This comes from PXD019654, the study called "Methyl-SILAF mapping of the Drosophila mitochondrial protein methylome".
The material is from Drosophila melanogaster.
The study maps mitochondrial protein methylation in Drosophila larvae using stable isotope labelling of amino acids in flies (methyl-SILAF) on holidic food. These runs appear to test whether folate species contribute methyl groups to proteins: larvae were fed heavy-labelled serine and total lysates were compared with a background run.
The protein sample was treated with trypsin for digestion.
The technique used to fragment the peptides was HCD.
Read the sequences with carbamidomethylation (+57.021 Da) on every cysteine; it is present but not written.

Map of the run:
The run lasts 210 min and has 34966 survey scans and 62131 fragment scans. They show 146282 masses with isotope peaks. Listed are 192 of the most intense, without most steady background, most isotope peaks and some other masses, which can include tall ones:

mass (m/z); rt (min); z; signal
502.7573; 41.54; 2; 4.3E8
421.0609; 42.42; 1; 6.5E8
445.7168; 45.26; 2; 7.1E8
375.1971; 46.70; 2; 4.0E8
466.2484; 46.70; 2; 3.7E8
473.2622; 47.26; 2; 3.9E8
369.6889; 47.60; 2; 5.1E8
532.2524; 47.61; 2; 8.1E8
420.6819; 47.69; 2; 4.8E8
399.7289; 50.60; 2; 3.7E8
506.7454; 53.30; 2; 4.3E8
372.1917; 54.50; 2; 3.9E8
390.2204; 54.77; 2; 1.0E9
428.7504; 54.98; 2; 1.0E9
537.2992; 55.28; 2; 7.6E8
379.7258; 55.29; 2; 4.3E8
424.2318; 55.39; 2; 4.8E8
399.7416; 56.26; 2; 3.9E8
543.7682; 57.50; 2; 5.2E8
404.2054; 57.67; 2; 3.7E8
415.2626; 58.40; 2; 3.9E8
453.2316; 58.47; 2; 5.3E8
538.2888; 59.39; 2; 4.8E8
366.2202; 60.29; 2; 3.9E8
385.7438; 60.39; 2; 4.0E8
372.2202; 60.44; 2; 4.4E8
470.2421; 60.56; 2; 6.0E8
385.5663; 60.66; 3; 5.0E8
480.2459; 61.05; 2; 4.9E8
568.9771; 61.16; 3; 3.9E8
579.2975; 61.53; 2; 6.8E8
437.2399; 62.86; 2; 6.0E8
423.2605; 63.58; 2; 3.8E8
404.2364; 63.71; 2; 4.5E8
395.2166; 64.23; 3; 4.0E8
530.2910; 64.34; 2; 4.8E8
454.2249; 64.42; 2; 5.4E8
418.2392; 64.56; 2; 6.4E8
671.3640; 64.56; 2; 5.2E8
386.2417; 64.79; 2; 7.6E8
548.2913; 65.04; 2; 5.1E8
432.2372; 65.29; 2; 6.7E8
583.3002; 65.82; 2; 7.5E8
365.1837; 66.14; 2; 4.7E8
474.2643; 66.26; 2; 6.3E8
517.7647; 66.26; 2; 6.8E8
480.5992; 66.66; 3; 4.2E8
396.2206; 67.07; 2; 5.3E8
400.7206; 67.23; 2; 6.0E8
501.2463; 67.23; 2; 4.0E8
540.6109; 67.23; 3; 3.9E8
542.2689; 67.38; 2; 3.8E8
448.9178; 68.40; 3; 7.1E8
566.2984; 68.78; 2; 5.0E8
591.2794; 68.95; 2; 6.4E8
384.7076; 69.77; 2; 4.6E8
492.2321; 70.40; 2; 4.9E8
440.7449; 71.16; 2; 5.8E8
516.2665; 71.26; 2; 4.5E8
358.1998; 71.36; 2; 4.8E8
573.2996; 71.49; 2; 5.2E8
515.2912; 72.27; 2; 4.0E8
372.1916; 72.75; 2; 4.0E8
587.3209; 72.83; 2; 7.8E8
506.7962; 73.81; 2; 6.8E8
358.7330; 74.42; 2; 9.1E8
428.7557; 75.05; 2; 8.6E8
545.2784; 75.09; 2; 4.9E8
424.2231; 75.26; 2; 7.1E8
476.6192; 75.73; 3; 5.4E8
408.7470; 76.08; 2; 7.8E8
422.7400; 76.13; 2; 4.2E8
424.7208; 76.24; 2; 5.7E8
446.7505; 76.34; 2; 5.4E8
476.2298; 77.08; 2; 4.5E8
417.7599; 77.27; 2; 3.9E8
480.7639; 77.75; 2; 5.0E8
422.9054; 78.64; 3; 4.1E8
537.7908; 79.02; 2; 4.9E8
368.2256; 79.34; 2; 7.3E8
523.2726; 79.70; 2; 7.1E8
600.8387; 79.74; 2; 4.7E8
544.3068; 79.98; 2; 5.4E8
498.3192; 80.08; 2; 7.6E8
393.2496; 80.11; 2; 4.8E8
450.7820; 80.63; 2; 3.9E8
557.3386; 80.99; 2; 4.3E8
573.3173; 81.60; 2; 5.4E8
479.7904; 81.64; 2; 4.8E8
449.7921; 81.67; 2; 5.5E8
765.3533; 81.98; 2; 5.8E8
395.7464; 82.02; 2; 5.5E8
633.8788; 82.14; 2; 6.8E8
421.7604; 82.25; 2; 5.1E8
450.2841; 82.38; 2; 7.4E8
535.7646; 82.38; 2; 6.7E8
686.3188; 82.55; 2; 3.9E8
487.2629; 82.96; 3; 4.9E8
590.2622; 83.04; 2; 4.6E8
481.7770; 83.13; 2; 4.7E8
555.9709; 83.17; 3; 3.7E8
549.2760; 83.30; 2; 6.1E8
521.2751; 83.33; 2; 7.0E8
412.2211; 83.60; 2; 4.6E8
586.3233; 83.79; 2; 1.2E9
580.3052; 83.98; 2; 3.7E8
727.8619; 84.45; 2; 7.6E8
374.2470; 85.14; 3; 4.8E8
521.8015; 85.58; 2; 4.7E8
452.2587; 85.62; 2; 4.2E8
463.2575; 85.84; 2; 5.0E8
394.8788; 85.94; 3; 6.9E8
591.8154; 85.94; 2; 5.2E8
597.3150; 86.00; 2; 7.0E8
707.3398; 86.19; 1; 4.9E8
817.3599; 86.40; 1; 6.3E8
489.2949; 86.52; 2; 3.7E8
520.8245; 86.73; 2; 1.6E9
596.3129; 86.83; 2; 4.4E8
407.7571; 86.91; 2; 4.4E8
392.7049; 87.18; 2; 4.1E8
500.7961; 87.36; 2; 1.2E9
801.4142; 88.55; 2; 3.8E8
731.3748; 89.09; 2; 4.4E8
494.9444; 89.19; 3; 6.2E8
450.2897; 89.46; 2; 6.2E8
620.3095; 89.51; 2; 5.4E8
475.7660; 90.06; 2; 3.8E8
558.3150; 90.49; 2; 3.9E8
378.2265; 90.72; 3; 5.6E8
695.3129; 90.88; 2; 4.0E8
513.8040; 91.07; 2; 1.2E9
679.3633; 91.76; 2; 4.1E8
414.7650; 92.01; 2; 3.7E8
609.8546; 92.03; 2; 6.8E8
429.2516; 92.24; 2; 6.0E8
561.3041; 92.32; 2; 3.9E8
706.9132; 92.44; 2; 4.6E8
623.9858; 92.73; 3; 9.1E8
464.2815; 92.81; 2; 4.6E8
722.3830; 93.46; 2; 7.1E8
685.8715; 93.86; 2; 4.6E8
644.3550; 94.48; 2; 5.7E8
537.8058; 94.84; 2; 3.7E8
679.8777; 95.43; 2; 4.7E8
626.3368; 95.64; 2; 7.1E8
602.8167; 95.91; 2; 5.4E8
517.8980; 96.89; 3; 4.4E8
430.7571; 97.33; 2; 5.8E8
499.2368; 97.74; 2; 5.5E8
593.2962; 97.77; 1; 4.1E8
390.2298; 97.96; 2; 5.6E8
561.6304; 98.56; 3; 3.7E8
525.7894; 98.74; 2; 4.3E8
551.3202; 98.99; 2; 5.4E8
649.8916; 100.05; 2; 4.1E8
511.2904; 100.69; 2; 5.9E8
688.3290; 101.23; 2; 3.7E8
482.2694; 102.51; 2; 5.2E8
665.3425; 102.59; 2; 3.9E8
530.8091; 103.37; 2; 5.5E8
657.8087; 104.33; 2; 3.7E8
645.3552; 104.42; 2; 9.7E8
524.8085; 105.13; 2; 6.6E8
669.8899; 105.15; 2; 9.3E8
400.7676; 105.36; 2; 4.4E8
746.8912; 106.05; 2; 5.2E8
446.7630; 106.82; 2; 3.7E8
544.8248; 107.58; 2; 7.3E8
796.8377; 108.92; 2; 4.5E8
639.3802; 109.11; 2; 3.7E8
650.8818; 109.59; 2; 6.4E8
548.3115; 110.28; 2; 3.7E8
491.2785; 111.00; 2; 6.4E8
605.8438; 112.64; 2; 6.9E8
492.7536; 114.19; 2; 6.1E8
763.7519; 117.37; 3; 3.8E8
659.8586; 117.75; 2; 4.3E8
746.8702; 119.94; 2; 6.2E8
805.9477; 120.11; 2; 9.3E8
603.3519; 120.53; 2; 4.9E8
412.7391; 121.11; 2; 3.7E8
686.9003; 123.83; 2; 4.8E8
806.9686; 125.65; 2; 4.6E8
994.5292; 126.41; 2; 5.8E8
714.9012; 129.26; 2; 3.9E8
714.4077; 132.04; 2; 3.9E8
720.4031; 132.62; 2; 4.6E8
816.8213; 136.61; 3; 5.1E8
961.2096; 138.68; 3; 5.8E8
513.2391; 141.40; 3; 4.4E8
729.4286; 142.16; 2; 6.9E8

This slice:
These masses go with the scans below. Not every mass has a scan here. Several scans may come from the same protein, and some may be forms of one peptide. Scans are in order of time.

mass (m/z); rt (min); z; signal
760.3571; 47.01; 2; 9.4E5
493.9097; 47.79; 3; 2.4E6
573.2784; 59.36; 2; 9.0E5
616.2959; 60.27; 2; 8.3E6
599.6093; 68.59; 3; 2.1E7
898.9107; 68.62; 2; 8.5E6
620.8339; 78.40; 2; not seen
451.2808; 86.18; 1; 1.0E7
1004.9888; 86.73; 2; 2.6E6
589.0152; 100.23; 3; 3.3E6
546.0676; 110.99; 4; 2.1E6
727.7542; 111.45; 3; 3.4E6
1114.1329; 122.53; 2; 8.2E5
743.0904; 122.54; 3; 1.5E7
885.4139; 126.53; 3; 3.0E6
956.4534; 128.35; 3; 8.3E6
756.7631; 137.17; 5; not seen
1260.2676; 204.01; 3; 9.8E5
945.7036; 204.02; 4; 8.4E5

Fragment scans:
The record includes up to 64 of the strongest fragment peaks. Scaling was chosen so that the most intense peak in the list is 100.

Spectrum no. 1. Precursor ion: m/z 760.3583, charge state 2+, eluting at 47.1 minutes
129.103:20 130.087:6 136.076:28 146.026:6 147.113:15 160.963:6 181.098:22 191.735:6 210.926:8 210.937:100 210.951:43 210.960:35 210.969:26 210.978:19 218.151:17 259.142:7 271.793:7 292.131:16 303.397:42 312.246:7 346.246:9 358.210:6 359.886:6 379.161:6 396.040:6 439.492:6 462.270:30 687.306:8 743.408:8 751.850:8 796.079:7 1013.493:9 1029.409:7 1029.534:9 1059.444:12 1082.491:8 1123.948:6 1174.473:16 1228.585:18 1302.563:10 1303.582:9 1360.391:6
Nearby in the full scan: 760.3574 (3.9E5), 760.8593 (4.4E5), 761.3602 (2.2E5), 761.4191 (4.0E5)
Best hit: YQSQLSSAGDDKAK, carrying a sodium ion in place of a proton (+21.982 Da) at an undetermined site, probable
Fragment ions:
147.11	y1
218.15	y2
346.25	y3
1013.49	y10
1228.59	y12
292.13	b2
379.16	b3
1059.44	b10
1174.47	b11
1302.56	b12
687.31	b13(2+)
129.10	y1-H2O
130.09	y1-NH3
751.85	precursor-NH3(2+)
136.08	imm(Y)

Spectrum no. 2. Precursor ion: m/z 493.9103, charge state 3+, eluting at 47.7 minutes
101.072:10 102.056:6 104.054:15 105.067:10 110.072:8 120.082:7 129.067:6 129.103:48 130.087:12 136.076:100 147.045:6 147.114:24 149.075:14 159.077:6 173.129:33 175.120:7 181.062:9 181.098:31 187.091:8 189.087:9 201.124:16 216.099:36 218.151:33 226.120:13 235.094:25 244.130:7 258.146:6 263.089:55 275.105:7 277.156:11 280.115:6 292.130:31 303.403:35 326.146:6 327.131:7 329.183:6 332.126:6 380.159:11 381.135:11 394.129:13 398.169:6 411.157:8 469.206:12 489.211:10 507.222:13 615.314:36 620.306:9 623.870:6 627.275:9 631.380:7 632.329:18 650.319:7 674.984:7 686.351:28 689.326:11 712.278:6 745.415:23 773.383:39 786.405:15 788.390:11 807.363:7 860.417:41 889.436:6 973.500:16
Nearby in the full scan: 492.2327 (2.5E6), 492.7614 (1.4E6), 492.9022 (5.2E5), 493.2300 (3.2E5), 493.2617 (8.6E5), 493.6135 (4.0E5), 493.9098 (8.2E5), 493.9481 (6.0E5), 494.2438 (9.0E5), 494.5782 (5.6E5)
Best hit: YQSQLSSAGD[Dehydrated]DKAK, uncertain; YQSQLSSAGDD[Dehydrated]KAK, uncertain
Too few site-determining ions to place the modification firmly.
Fragment ions under the best match:
147.11	y1
218.15	y2
615.31	y6
686.35	y7
773.38	y8
860.42	y9
973.50	y10
292.13	b2
507.22	b4
620.31	b5
129.10	y1-H2O
130.09	y1-NH3
201.12	y2-NH3
650.32	y13-NH3(2+)
275.11	b2-NH3
489.21	b4-H2O
689.33	b6-H2O
129.07	internal AG
159.08	internal SA
216.10	internal QS
244.13	internal DK
329.18	internal SQL
398.17	internal GD[Dehydrated]DK
101.07	imm(Q)
136.08	imm(Y)

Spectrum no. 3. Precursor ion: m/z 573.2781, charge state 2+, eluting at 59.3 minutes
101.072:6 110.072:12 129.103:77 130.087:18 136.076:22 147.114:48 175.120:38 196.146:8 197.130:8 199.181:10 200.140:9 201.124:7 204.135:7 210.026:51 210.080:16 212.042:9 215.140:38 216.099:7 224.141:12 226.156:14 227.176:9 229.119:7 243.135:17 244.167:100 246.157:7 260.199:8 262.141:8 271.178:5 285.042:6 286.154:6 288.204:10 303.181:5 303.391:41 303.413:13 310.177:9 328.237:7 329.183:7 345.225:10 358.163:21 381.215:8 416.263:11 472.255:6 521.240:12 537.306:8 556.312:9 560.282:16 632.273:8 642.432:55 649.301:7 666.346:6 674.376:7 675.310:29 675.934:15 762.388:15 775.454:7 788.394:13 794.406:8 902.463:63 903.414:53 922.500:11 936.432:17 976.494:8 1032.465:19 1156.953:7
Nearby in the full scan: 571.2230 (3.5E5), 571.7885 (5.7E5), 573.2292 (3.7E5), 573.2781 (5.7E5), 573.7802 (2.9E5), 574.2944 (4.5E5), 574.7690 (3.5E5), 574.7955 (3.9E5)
Best hit: IEDIDANEAR, secure
Fragment ions:
175.12	y1
246.16	y2
560.28	y5
675.31	y6
788.39	y7
903.41	y8
1032.47	y9
243.14	b2
358.16	b3
215.14	a2

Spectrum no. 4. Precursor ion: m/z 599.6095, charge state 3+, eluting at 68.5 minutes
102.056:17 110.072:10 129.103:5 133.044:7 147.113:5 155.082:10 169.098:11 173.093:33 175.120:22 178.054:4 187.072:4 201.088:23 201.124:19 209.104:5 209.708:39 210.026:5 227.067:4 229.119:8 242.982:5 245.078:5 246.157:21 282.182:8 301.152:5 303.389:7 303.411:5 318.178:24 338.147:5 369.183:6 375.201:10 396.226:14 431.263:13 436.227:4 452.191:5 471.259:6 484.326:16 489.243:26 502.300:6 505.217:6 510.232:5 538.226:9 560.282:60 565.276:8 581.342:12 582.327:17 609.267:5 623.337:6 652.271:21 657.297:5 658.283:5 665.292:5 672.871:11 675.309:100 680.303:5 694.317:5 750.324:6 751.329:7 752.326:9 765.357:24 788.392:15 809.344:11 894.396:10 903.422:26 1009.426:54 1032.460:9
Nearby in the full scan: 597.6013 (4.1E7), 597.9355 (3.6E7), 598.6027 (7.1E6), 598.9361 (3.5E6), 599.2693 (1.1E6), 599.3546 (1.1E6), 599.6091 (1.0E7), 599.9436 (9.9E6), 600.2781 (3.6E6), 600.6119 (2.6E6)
Relative to scan 3, the neutral mass is about 651.27 Da heavier. The peaks in common include that scan's y1, y2, y5, y6, y7, y8 and y9. Shifted by that mass: scan 3's b2 to 894.40 (b8 here), b3 to 1009.43 (b9 here).
Best hit: AEEAHNIEDIDANEAR, secure
Fragment ions:
175.12	y1
246.16	y2
375.20	y3
489.24	y4
560.28	y5
675.31	y6
788.39	y7
903.42	y8
1032.46	y9
201.09	b2
538.23	b5
652.27	b6
765.36	b7
894.40	b8
1009.43	b9
505.22	b9(2+)
657.30	y6-H2O
658.28	y6-NH3
173.09	a2
510.23	a5
187.07	internal DA
201.12	internal DI-CO
209.10	internal AH
227.07	internal ED-H2O
229.12	internal DI
245.08	internal ED
338.15	internal EAH
452.19	internal EAHN
102.06	imm(E)
110.07	imm(H)

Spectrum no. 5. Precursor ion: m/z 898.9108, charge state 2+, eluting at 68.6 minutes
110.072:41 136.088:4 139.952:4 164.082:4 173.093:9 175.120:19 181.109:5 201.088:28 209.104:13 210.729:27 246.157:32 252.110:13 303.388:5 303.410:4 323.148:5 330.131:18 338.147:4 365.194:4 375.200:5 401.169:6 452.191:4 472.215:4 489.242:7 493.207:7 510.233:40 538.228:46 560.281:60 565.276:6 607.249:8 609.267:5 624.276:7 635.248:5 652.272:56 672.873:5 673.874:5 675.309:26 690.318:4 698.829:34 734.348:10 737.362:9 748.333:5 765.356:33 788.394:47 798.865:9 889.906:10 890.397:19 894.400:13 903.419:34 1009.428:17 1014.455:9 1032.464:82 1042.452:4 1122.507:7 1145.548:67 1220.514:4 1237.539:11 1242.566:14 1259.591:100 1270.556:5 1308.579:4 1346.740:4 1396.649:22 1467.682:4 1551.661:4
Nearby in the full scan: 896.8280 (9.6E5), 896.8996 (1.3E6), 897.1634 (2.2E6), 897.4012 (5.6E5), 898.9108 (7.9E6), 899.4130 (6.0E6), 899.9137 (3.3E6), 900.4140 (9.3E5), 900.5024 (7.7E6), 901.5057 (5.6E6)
The same neutral mass as scan 4, in a different charge state and at about the same time. Shared peaks include that scan's y2, y3, y4, y5, y6, y7, y8 and y9.
Best hit: AEEAHNIEDIDANEAR, secure
Fragment ions:
175.12	y1
246.16	y2
375.20	y3
489.24	y4
560.28	y5
675.31	y6
788.39	y7
903.42	y8
1032.46	y9
1145.55	y10
1259.59	y11
1396.65	y12
698.83	y12(2+)
1467.68	y13
734.35	y13(2+)
798.87	y14(2+)
201.09	b2
330.13	b3
401.17	b4
538.23	b5
652.27	b6
765.36	b7
894.40	b8
1009.43	b9
1122.51	b10
1237.54	b11
1308.58	b12
1551.66	b14
472.22	y4-NH3
1014.46	y9-H2O
1242.57	y11-NH3
690.32	y12-NH3(2+)
635.25	b6-NH3
748.33	b7-NH3
1220.51	b11-NH3
173.09	a2
510.23	a5
624.28	a6
737.36	a7
889.91	precursor-H2O(2+)
890.40	precursor-NH3(2+)
181.11	internal AH-CO
209.10	internal AH
252.11	internal HN
323.15	internal AHN
338.15	internal EAH
365.19	internal HNI
452.19	internal EAHN
110.07	imm(H)

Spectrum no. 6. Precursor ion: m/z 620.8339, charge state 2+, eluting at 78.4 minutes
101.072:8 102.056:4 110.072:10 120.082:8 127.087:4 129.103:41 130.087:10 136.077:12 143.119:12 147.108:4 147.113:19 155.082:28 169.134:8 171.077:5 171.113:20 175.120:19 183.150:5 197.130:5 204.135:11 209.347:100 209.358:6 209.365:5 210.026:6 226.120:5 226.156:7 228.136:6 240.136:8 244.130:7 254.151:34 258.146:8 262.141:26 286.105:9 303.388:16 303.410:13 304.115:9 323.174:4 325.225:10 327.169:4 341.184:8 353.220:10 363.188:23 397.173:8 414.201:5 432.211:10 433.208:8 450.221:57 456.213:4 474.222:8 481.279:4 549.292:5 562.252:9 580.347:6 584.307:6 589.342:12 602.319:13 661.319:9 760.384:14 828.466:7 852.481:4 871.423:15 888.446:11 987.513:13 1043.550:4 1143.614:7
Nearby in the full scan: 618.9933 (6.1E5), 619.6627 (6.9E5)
Best hit: PGVVQVVENDGK, secure
Fragment ions:
147.11	y1
204.14	y2
433.21	y4
562.25	y5
661.32	y6
760.38	y7
888.45	y8
987.51	y9
1143.61	y11
155.08	b2
254.15	b3
353.22	b4
481.28	b5
580.35	b6
129.10	y1-H2O
130.09	y1-NH3
871.42	y8-NH3
127.09	a2
226.16	a3
325.23	a4
101.07	imm(Q)
102.06	imm(E)

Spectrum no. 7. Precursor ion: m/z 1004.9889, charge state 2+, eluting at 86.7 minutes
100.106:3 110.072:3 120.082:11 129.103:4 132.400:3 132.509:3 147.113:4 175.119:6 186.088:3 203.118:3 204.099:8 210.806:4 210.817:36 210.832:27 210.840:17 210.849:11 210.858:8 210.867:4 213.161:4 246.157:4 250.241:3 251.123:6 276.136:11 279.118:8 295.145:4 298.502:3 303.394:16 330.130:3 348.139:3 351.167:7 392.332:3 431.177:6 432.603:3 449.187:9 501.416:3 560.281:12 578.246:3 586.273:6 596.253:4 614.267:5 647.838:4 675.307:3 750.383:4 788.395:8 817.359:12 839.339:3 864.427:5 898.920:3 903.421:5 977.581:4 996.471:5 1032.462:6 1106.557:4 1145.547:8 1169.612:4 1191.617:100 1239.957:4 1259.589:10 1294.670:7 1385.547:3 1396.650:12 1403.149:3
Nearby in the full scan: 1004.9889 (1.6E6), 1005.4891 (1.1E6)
Against scan 5, this peptide measures about 212.16 Da heavier. The peaks in common include that scan's y5, y6, y7, y8, y9, y10, y11 and y12. Shifted by that mass: that scan's b5 to 750.38 (b7 here), b6 to 864.43 (b8 here), b8 to 1106.56 (b10 here).
Best hit: VLAEEAHNIEDIDANEAR, secure
Fragment ions:
175.12	y1
246.16	y2
560.28	y5
675.31	y6
788.40	y7
903.42	y8
1032.46	y9
1145.55	y10
1259.59	y11
1396.65	y12
898.92	y16(2+)
213.16	b2
750.38	b7
864.43	b8
1106.56	b10
996.47	precursor-NH3(2+)
330.13	internal AEE
110.07	imm(H)

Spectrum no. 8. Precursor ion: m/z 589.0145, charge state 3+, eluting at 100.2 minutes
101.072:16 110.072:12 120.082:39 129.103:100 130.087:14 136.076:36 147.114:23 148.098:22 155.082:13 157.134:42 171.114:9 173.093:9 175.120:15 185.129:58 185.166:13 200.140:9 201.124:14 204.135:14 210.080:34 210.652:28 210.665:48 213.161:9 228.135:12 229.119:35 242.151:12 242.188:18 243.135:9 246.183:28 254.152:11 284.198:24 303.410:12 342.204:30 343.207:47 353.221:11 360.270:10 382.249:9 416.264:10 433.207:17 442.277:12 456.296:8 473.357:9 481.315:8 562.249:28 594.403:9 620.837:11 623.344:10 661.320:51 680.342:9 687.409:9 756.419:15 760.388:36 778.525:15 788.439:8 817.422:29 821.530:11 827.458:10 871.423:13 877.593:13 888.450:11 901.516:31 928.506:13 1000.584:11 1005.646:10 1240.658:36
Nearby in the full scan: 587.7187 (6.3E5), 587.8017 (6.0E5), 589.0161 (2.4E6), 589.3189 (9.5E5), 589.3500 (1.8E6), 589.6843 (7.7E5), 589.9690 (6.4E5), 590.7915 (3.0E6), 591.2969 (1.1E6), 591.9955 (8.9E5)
Compared with scan 6, the neutral mass is about 524.37 Da heavier. The peaks in common include that scan's y1, y2, y4, y5, y6, y7 and y8. Shifted by that mass: that scan's b3 to 778.53 (b8 here), b4 to 877.59 (b9 here), b5 to 1005.65 (b10 here).
Best hit: LAVLKPGVVQVVENDGK, secure
Fragment ions:
147.11	y1
204.14	y2
433.21	y4
562.25	y5
661.32	y6
760.39	y7
888.45	y8
1240.66	y12
620.84	y12(2+)
185.13	b2
284.20	b3
778.53	b8
877.59	b9
1005.65	b10
129.10	y1-H2O
130.09	y1-NH3
871.42	y8-NH3
157.13	a2
254.15	internal PGV
353.22	internal PGVV
382.25	internal KPGV
101.07	imm(Q)

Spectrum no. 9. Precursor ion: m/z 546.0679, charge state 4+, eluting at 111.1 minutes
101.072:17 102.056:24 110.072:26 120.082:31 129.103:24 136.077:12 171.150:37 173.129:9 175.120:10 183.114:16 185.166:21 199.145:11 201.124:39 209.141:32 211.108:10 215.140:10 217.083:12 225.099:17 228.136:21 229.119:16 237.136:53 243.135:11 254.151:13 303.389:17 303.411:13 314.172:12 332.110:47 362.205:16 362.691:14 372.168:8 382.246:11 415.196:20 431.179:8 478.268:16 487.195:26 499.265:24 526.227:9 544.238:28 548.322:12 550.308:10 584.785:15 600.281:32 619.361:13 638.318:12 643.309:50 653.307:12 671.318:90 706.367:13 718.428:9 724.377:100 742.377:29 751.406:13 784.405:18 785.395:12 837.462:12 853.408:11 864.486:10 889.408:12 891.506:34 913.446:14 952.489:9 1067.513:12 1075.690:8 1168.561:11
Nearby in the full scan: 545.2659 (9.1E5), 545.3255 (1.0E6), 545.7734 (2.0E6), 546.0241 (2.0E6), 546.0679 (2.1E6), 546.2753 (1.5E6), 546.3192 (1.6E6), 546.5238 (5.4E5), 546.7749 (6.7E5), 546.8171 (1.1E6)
Best hit: HVPTLAVLKPGVVQVVEND[Dehydrated]GK, outside chance
Fragment ions:
415.20	y4
544.24	y5
643.31	y6
742.38	y7
237.14	b2
548.32	b5
619.36	b6
718.43	b7
129.10	y1-H2O
526.23	y5-H2O
853.41	y8-NH3
209.14	a2
254.15	internal PGV
382.25	internal KPGV
101.07	imm(Q)
102.06	imm(E)
110.07	imm(H)

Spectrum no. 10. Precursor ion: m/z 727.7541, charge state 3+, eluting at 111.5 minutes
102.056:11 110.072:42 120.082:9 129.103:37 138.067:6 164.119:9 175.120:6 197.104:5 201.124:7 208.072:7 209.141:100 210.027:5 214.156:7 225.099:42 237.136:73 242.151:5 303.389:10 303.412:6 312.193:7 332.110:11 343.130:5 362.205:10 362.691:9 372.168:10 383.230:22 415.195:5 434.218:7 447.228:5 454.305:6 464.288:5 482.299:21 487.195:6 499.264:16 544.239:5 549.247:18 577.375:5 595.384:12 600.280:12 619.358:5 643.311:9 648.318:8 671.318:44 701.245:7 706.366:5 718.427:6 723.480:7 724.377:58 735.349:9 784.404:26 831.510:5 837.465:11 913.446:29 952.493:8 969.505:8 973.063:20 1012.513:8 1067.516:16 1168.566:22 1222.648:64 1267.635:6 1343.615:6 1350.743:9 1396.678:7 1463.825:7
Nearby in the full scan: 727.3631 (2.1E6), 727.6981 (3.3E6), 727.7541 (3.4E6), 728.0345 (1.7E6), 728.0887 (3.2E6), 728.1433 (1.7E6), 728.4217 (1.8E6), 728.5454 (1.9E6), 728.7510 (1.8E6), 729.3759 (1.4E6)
Best hit: HVPTLAVLKPGVVQVVEND[Dehydrated]GK, outside chance
Fragment ions:
415.20	y4
544.24	y5
643.31	y6
969.51	y9
1222.65	y12
1350.74	y13
1463.83	y14
973.06	y19(2+)
237.14	b2
619.36	b6
718.43	b7
831.51	b8
129.10	y1-H2O
209.14	a2
312.19	internal PTL
383.23	internal PTLA
482.30	internal PTLAV
595.38	internal PTLAVL
102.06	imm(E)
110.07	imm(H)

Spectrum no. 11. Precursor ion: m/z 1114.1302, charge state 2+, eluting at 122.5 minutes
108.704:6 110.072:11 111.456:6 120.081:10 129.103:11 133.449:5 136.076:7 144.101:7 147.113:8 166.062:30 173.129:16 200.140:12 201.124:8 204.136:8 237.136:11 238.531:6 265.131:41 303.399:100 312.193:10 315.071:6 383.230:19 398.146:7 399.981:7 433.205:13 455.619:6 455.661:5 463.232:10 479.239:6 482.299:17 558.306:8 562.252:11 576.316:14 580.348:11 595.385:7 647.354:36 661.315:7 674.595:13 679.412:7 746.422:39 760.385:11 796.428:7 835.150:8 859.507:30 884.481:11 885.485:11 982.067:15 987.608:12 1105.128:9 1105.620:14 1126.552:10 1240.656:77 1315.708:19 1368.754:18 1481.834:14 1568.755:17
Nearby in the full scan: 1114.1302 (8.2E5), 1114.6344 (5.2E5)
Relative to scan 8, this peptide measures about 462.22 Da heavier. The peaks in common include that scan's y1, y2, y4, y5, y6, y7 and y12. Moved by the same mass: that scan's b2 to 647.35 (b6 here), b3 to 746.42 (b7 here).
Best hit: [Formyl]-HVPTLAVLKPGVVQVVENDGK, probable
Fragment ions:
147.11	y1
204.14	y2
433.21	y4
562.25	y5
661.32	y6
760.39	y7
1240.66	y12
1368.75	y13
1481.83	y14
982.07	y19(2+)
166.06	b1
265.13	b2
463.23	b4
576.32	b5
647.35	b6
746.42	b7
859.51	b8
987.61	b9
129.10	y1-H2O
558.31	b5-H2O
237.14	a2
1105.13	precursor-H2O(2+)
1105.62	precursor-NH3(2+)
312.19	internal PTL
383.23	internal PTLA
482.30	internal PTLAV
580.35	internal PGVVQV
595.39	internal PTLAVL
110.07	imm(H)

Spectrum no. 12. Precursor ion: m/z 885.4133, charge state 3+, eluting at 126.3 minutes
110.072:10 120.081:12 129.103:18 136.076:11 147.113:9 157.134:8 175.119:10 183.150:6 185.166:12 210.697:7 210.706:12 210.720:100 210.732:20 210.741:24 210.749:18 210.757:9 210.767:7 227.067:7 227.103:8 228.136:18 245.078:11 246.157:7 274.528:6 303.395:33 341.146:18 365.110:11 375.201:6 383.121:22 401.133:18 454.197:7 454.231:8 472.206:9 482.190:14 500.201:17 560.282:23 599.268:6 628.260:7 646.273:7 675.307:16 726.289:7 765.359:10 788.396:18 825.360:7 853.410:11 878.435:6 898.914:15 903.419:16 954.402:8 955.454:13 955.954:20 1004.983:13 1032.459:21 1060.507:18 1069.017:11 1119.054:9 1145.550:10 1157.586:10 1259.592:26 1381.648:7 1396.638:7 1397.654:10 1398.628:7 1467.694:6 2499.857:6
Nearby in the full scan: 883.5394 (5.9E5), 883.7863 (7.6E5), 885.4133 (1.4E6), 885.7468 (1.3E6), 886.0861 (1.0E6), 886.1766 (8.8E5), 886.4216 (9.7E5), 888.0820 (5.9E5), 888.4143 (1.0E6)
Compared with scan 7, this peptide measures about 645.25 Da heavier. Shared peaks include scan 7's y6, y7, y8, y9, y10, y11, y12 and y16(2+).
Best hit: EDSSVQVLAEEAHNIEDIDANEAR, secure
Fragment ions:
175.12	y1
246.16	y2
375.20	y3
560.28	y5
675.31	y6
788.40	y7
903.42	y8
1032.46	y9
1145.55	y10
1259.59	y11
1396.64	y12
1467.69	y13
898.91	y16(2+)
955.45	y17(2+)
1004.98	y18(2+)
1069.02	y19(2+)
245.08	b2
646.27	b6
1060.51	y19-NH3(2+)
227.07	b2-H2O
401.13	b4-H2O
500.20	b5-H2O
628.26	b6-H2O
472.21	internal NIED
110.07	imm(H)
955.95	y17(2+)+i

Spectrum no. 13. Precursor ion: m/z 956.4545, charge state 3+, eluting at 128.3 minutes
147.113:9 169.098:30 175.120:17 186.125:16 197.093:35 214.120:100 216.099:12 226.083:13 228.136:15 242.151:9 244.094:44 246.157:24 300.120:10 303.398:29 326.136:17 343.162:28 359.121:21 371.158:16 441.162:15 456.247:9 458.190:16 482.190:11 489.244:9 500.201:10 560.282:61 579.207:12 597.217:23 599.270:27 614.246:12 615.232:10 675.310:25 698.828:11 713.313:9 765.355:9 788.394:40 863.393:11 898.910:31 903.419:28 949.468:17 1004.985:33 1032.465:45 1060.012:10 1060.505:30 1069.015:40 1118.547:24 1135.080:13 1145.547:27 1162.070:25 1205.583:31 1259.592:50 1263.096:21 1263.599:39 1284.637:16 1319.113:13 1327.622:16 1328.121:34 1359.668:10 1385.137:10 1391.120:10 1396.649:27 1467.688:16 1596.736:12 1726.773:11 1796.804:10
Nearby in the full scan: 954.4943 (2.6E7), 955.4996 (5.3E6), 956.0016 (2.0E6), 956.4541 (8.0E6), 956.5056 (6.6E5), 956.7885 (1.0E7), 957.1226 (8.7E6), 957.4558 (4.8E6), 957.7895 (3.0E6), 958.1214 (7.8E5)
Compared with scan 12, the neutral mass is about 213.12 Da heavier. Shared peaks include scan 12's y9, y10, y11, y12, y13, y16(2+), y18(2+) and y19(2+). Shifted by that mass: that scan's b2 to 458.19 (b4 here).
Best hit: VNEDSSVQVLAEEAHNIEDIDANEAR, secure
Fragment ions:
175.12	y1
246.16	y2
489.24	y4
560.28	y5
675.31	y6
788.39	y7
903.42	y8
1032.47	y9
1145.55	y10
1259.59	y11
1396.65	y12
698.83	y12(2+)
1467.69	y13
1596.74	y14
863.39	y15(2+)
1796.80	y16
898.91	y16(2+)
1004.99	y18(2+)
1069.02	y19(2+)
1118.55	y20(2+)
1162.07	y21(2+)
1205.58	y22(2+)
1263.10	y23(2+)
1327.62	y24(2+)
214.12	b2
343.16	b3
458.19	b4
1060.01	y19-H2O(2+)
1060.51	y19-NH3(2+)
1319.11	y24-NH3(2+)
197.09	b2-NH3
326.14	b3-NH3
441.16	b4-NH3
614.25	b6-H2O
615.23	b6-NH3
713.31	b7-H2O
186.13	a2
216.10	internal NE-CO
226.08	internal NE-H2O
228.14	internal VQ
244.09	internal NE
359.12	internal NED
1263.60	y23(2+)+i
1328.12	y24(2+)+i

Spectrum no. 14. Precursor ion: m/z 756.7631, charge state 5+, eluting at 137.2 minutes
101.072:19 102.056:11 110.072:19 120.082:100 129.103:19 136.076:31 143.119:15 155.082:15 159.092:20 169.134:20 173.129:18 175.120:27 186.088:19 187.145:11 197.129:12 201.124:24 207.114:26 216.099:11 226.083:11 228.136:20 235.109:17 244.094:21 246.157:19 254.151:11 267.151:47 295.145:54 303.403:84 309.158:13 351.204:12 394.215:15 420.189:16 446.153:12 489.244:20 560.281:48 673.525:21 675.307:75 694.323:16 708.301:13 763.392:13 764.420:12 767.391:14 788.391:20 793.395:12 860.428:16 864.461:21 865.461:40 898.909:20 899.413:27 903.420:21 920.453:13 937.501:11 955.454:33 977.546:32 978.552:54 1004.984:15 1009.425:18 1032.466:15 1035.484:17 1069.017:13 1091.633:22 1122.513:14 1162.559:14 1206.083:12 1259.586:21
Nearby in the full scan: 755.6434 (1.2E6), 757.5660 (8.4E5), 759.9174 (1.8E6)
Best hit: FFVSSGSVTVNEDSSVQVLAEEAHNIEDIDANEAR as its M+1 isotope, favoured; FFVSSGSVTVN[Deamidated]EDSSVQVLAEEAHNIEDIDANEAR, outside chance
The extra dalton could be deamidation or an isotope peak.
Fragment ions under the best match:
175.12	y1
246.16	y2
489.24	y4
560.28	y5
675.31	y6
788.39	y7
903.42	y8
1032.47	y9
1259.59	y11
898.91	y16(2+)
955.45	y17(2+)
1004.98	y18(2+)
1069.02	y19(2+)
295.15	b2
394.22	b3
694.32	b7-H2O
793.40	b8-H2O
267.15	a2
173.13	internal VT-CO
186.09	internal AN
201.12	internal VT
216.10	internal NE-CO
226.08	internal NE-H2O
228.14	internal VQ
244.09	internal NE
446.15	internal NEDS
101.07	imm(Q)
102.06	imm(E)
110.07	imm(H)
120.08	imm(F)
899.41	y16(2+)+i

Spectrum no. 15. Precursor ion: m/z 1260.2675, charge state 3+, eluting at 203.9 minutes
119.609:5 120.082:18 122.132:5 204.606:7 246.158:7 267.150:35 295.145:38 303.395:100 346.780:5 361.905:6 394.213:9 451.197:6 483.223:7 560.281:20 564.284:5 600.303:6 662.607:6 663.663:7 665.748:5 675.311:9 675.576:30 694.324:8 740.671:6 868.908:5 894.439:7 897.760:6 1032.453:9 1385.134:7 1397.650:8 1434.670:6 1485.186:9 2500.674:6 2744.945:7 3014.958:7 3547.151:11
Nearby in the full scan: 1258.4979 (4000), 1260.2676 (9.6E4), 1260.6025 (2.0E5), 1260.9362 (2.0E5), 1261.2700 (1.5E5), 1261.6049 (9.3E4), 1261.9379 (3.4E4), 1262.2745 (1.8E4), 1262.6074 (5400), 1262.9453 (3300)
Against scan 13, this peptide measures about 911.44 Da heavier. Shared peaks include scan 13's y2, y5, y6 and y9.
Best hit: FFVSSGSVTVNEDSSVQVLAEEAHNIEDIDANEAR, uncertain
Fragment ions:
246.16	y2
560.28	y5
675.31	y6
1032.45	y9
295.15	b2
394.21	b3
694.32	b7-H2O
894.44	b9-H2O
267.15	a2
120.08	imm(F)

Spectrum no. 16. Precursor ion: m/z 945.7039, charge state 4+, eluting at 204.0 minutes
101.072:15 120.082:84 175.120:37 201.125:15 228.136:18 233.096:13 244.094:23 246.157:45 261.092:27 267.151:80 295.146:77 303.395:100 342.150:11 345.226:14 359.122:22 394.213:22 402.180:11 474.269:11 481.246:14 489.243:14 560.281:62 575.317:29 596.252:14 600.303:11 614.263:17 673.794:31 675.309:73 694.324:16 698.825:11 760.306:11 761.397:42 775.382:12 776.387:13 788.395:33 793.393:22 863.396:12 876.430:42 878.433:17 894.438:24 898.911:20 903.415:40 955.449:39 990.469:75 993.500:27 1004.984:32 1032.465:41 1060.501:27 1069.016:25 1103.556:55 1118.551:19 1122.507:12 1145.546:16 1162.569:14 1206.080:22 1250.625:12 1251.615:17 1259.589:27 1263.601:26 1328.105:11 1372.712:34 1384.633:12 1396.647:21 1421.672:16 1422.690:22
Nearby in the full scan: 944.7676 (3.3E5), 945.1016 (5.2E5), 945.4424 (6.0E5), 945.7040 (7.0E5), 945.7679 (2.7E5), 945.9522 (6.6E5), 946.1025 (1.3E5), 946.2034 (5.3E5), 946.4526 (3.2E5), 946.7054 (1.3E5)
Best hit: FFVSSGSVTVNEDSSVQVLAEEAHNIEDIDANEAR as its M+1 isotope, secure
Fragment ions:
175.12	y1
246.16	y2
489.24	y4
560.28	y5
675.31	y6
788.40	y7
903.42	y8
1032.47	y9
1145.55	y10
1259.59	y11
1396.65	y12
698.83	y12(2+)
863.40	y15(2+)
898.91	y16(2+)
955.45	y17(2+)
1004.98	y18(2+)
1069.02	y19(2+)
1118.55	y20(2+)
1384.63	y25(2+)
295.15	b2
394.21	b3
481.25	b4
1060.50	y19-NH3(2+)
694.32	b7-H2O
793.39	b8-H2O
894.44	b9-H2O
993.50	b10-H2O
267.15	a2
201.13	internal VT
228.14	internal VQ
244.09	internal NE
359.12	internal NED
101.07	imm(Q)
120.08	imm(F)

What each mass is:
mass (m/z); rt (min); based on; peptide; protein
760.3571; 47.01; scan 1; YQSQLSSAGDDKAK with a sodium ion in place of a proton (+21.982 Da); the site is not settled; ATPsyndelta
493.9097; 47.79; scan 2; YQSQLSSAGD[Dehydrated]DKAK (only a guess); ATPsyndelta, if the peptide is right
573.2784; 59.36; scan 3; IEDIDANEAR; ATPsyndelta
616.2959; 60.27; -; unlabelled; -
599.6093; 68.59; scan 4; AEEAHNIEDIDANEAR; ATPsyndelta
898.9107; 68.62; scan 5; AEEAHNIEDIDANEAR; ATPsyndelta
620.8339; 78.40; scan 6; PGVVQVVENDGK; ATPsyndelta
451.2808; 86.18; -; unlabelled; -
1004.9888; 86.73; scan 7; VLAEEAHNIEDIDANEAR; ATPsyndelta
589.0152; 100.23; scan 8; LAVLKPGVVQVVENDGK; ATPsyndelta
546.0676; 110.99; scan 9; HVPTLAVLKPGVVQVVEND[Dehydrated]GK (only a guess); ATPsyndelta, if the peptide is right
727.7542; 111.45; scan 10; HVPTLAVLKPGVVQVVEND[Dehydrated]GK (only a guess); ATPsyndelta, if the peptide is right
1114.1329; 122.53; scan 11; [Formyl]-HVPTLAVLKPGVVQVVENDGK; ATPsyndelta
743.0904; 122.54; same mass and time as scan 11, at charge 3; [Formyl]-HVPTLAVLKPGVVQVVENDGK; ATPsyndelta
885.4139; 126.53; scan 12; EDSSVQVLAEEAHNIEDIDANEAR; ATPsyndelta
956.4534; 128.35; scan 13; VNEDSSVQVLAEEAHNIEDIDANEAR; ATPsyndelta
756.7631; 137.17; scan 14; FFVSSGSVTVNEDSSVQVLAEEAHNIEDIDANEAR as its M+1 isotope (uncertain); ATPsyndelta
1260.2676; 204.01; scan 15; FFVSSGSVTVNEDSSVQVLAEEAHNIEDIDANEAR (uncertain); ATPsyndelta, if the peptide is right
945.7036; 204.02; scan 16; FFVSSGSVTVNEDSSVQVLAEEAHNIEDIDANEAR as its M+1 isotope; ATPsyndelta

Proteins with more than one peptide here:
- Scans 1, 3, 4, 5, 6, 7, 8, 11, 12, 13, 14 and 16: 10 peptides of ATP synthase F(1) complex subunit delta, mitochondrial (ATPsyndelta, Q9W2X6). These scans cover residues 62-82, 86-120 and 126-139 of its 157 residues. Scans 2, 9, 10 and 15 may belong here too.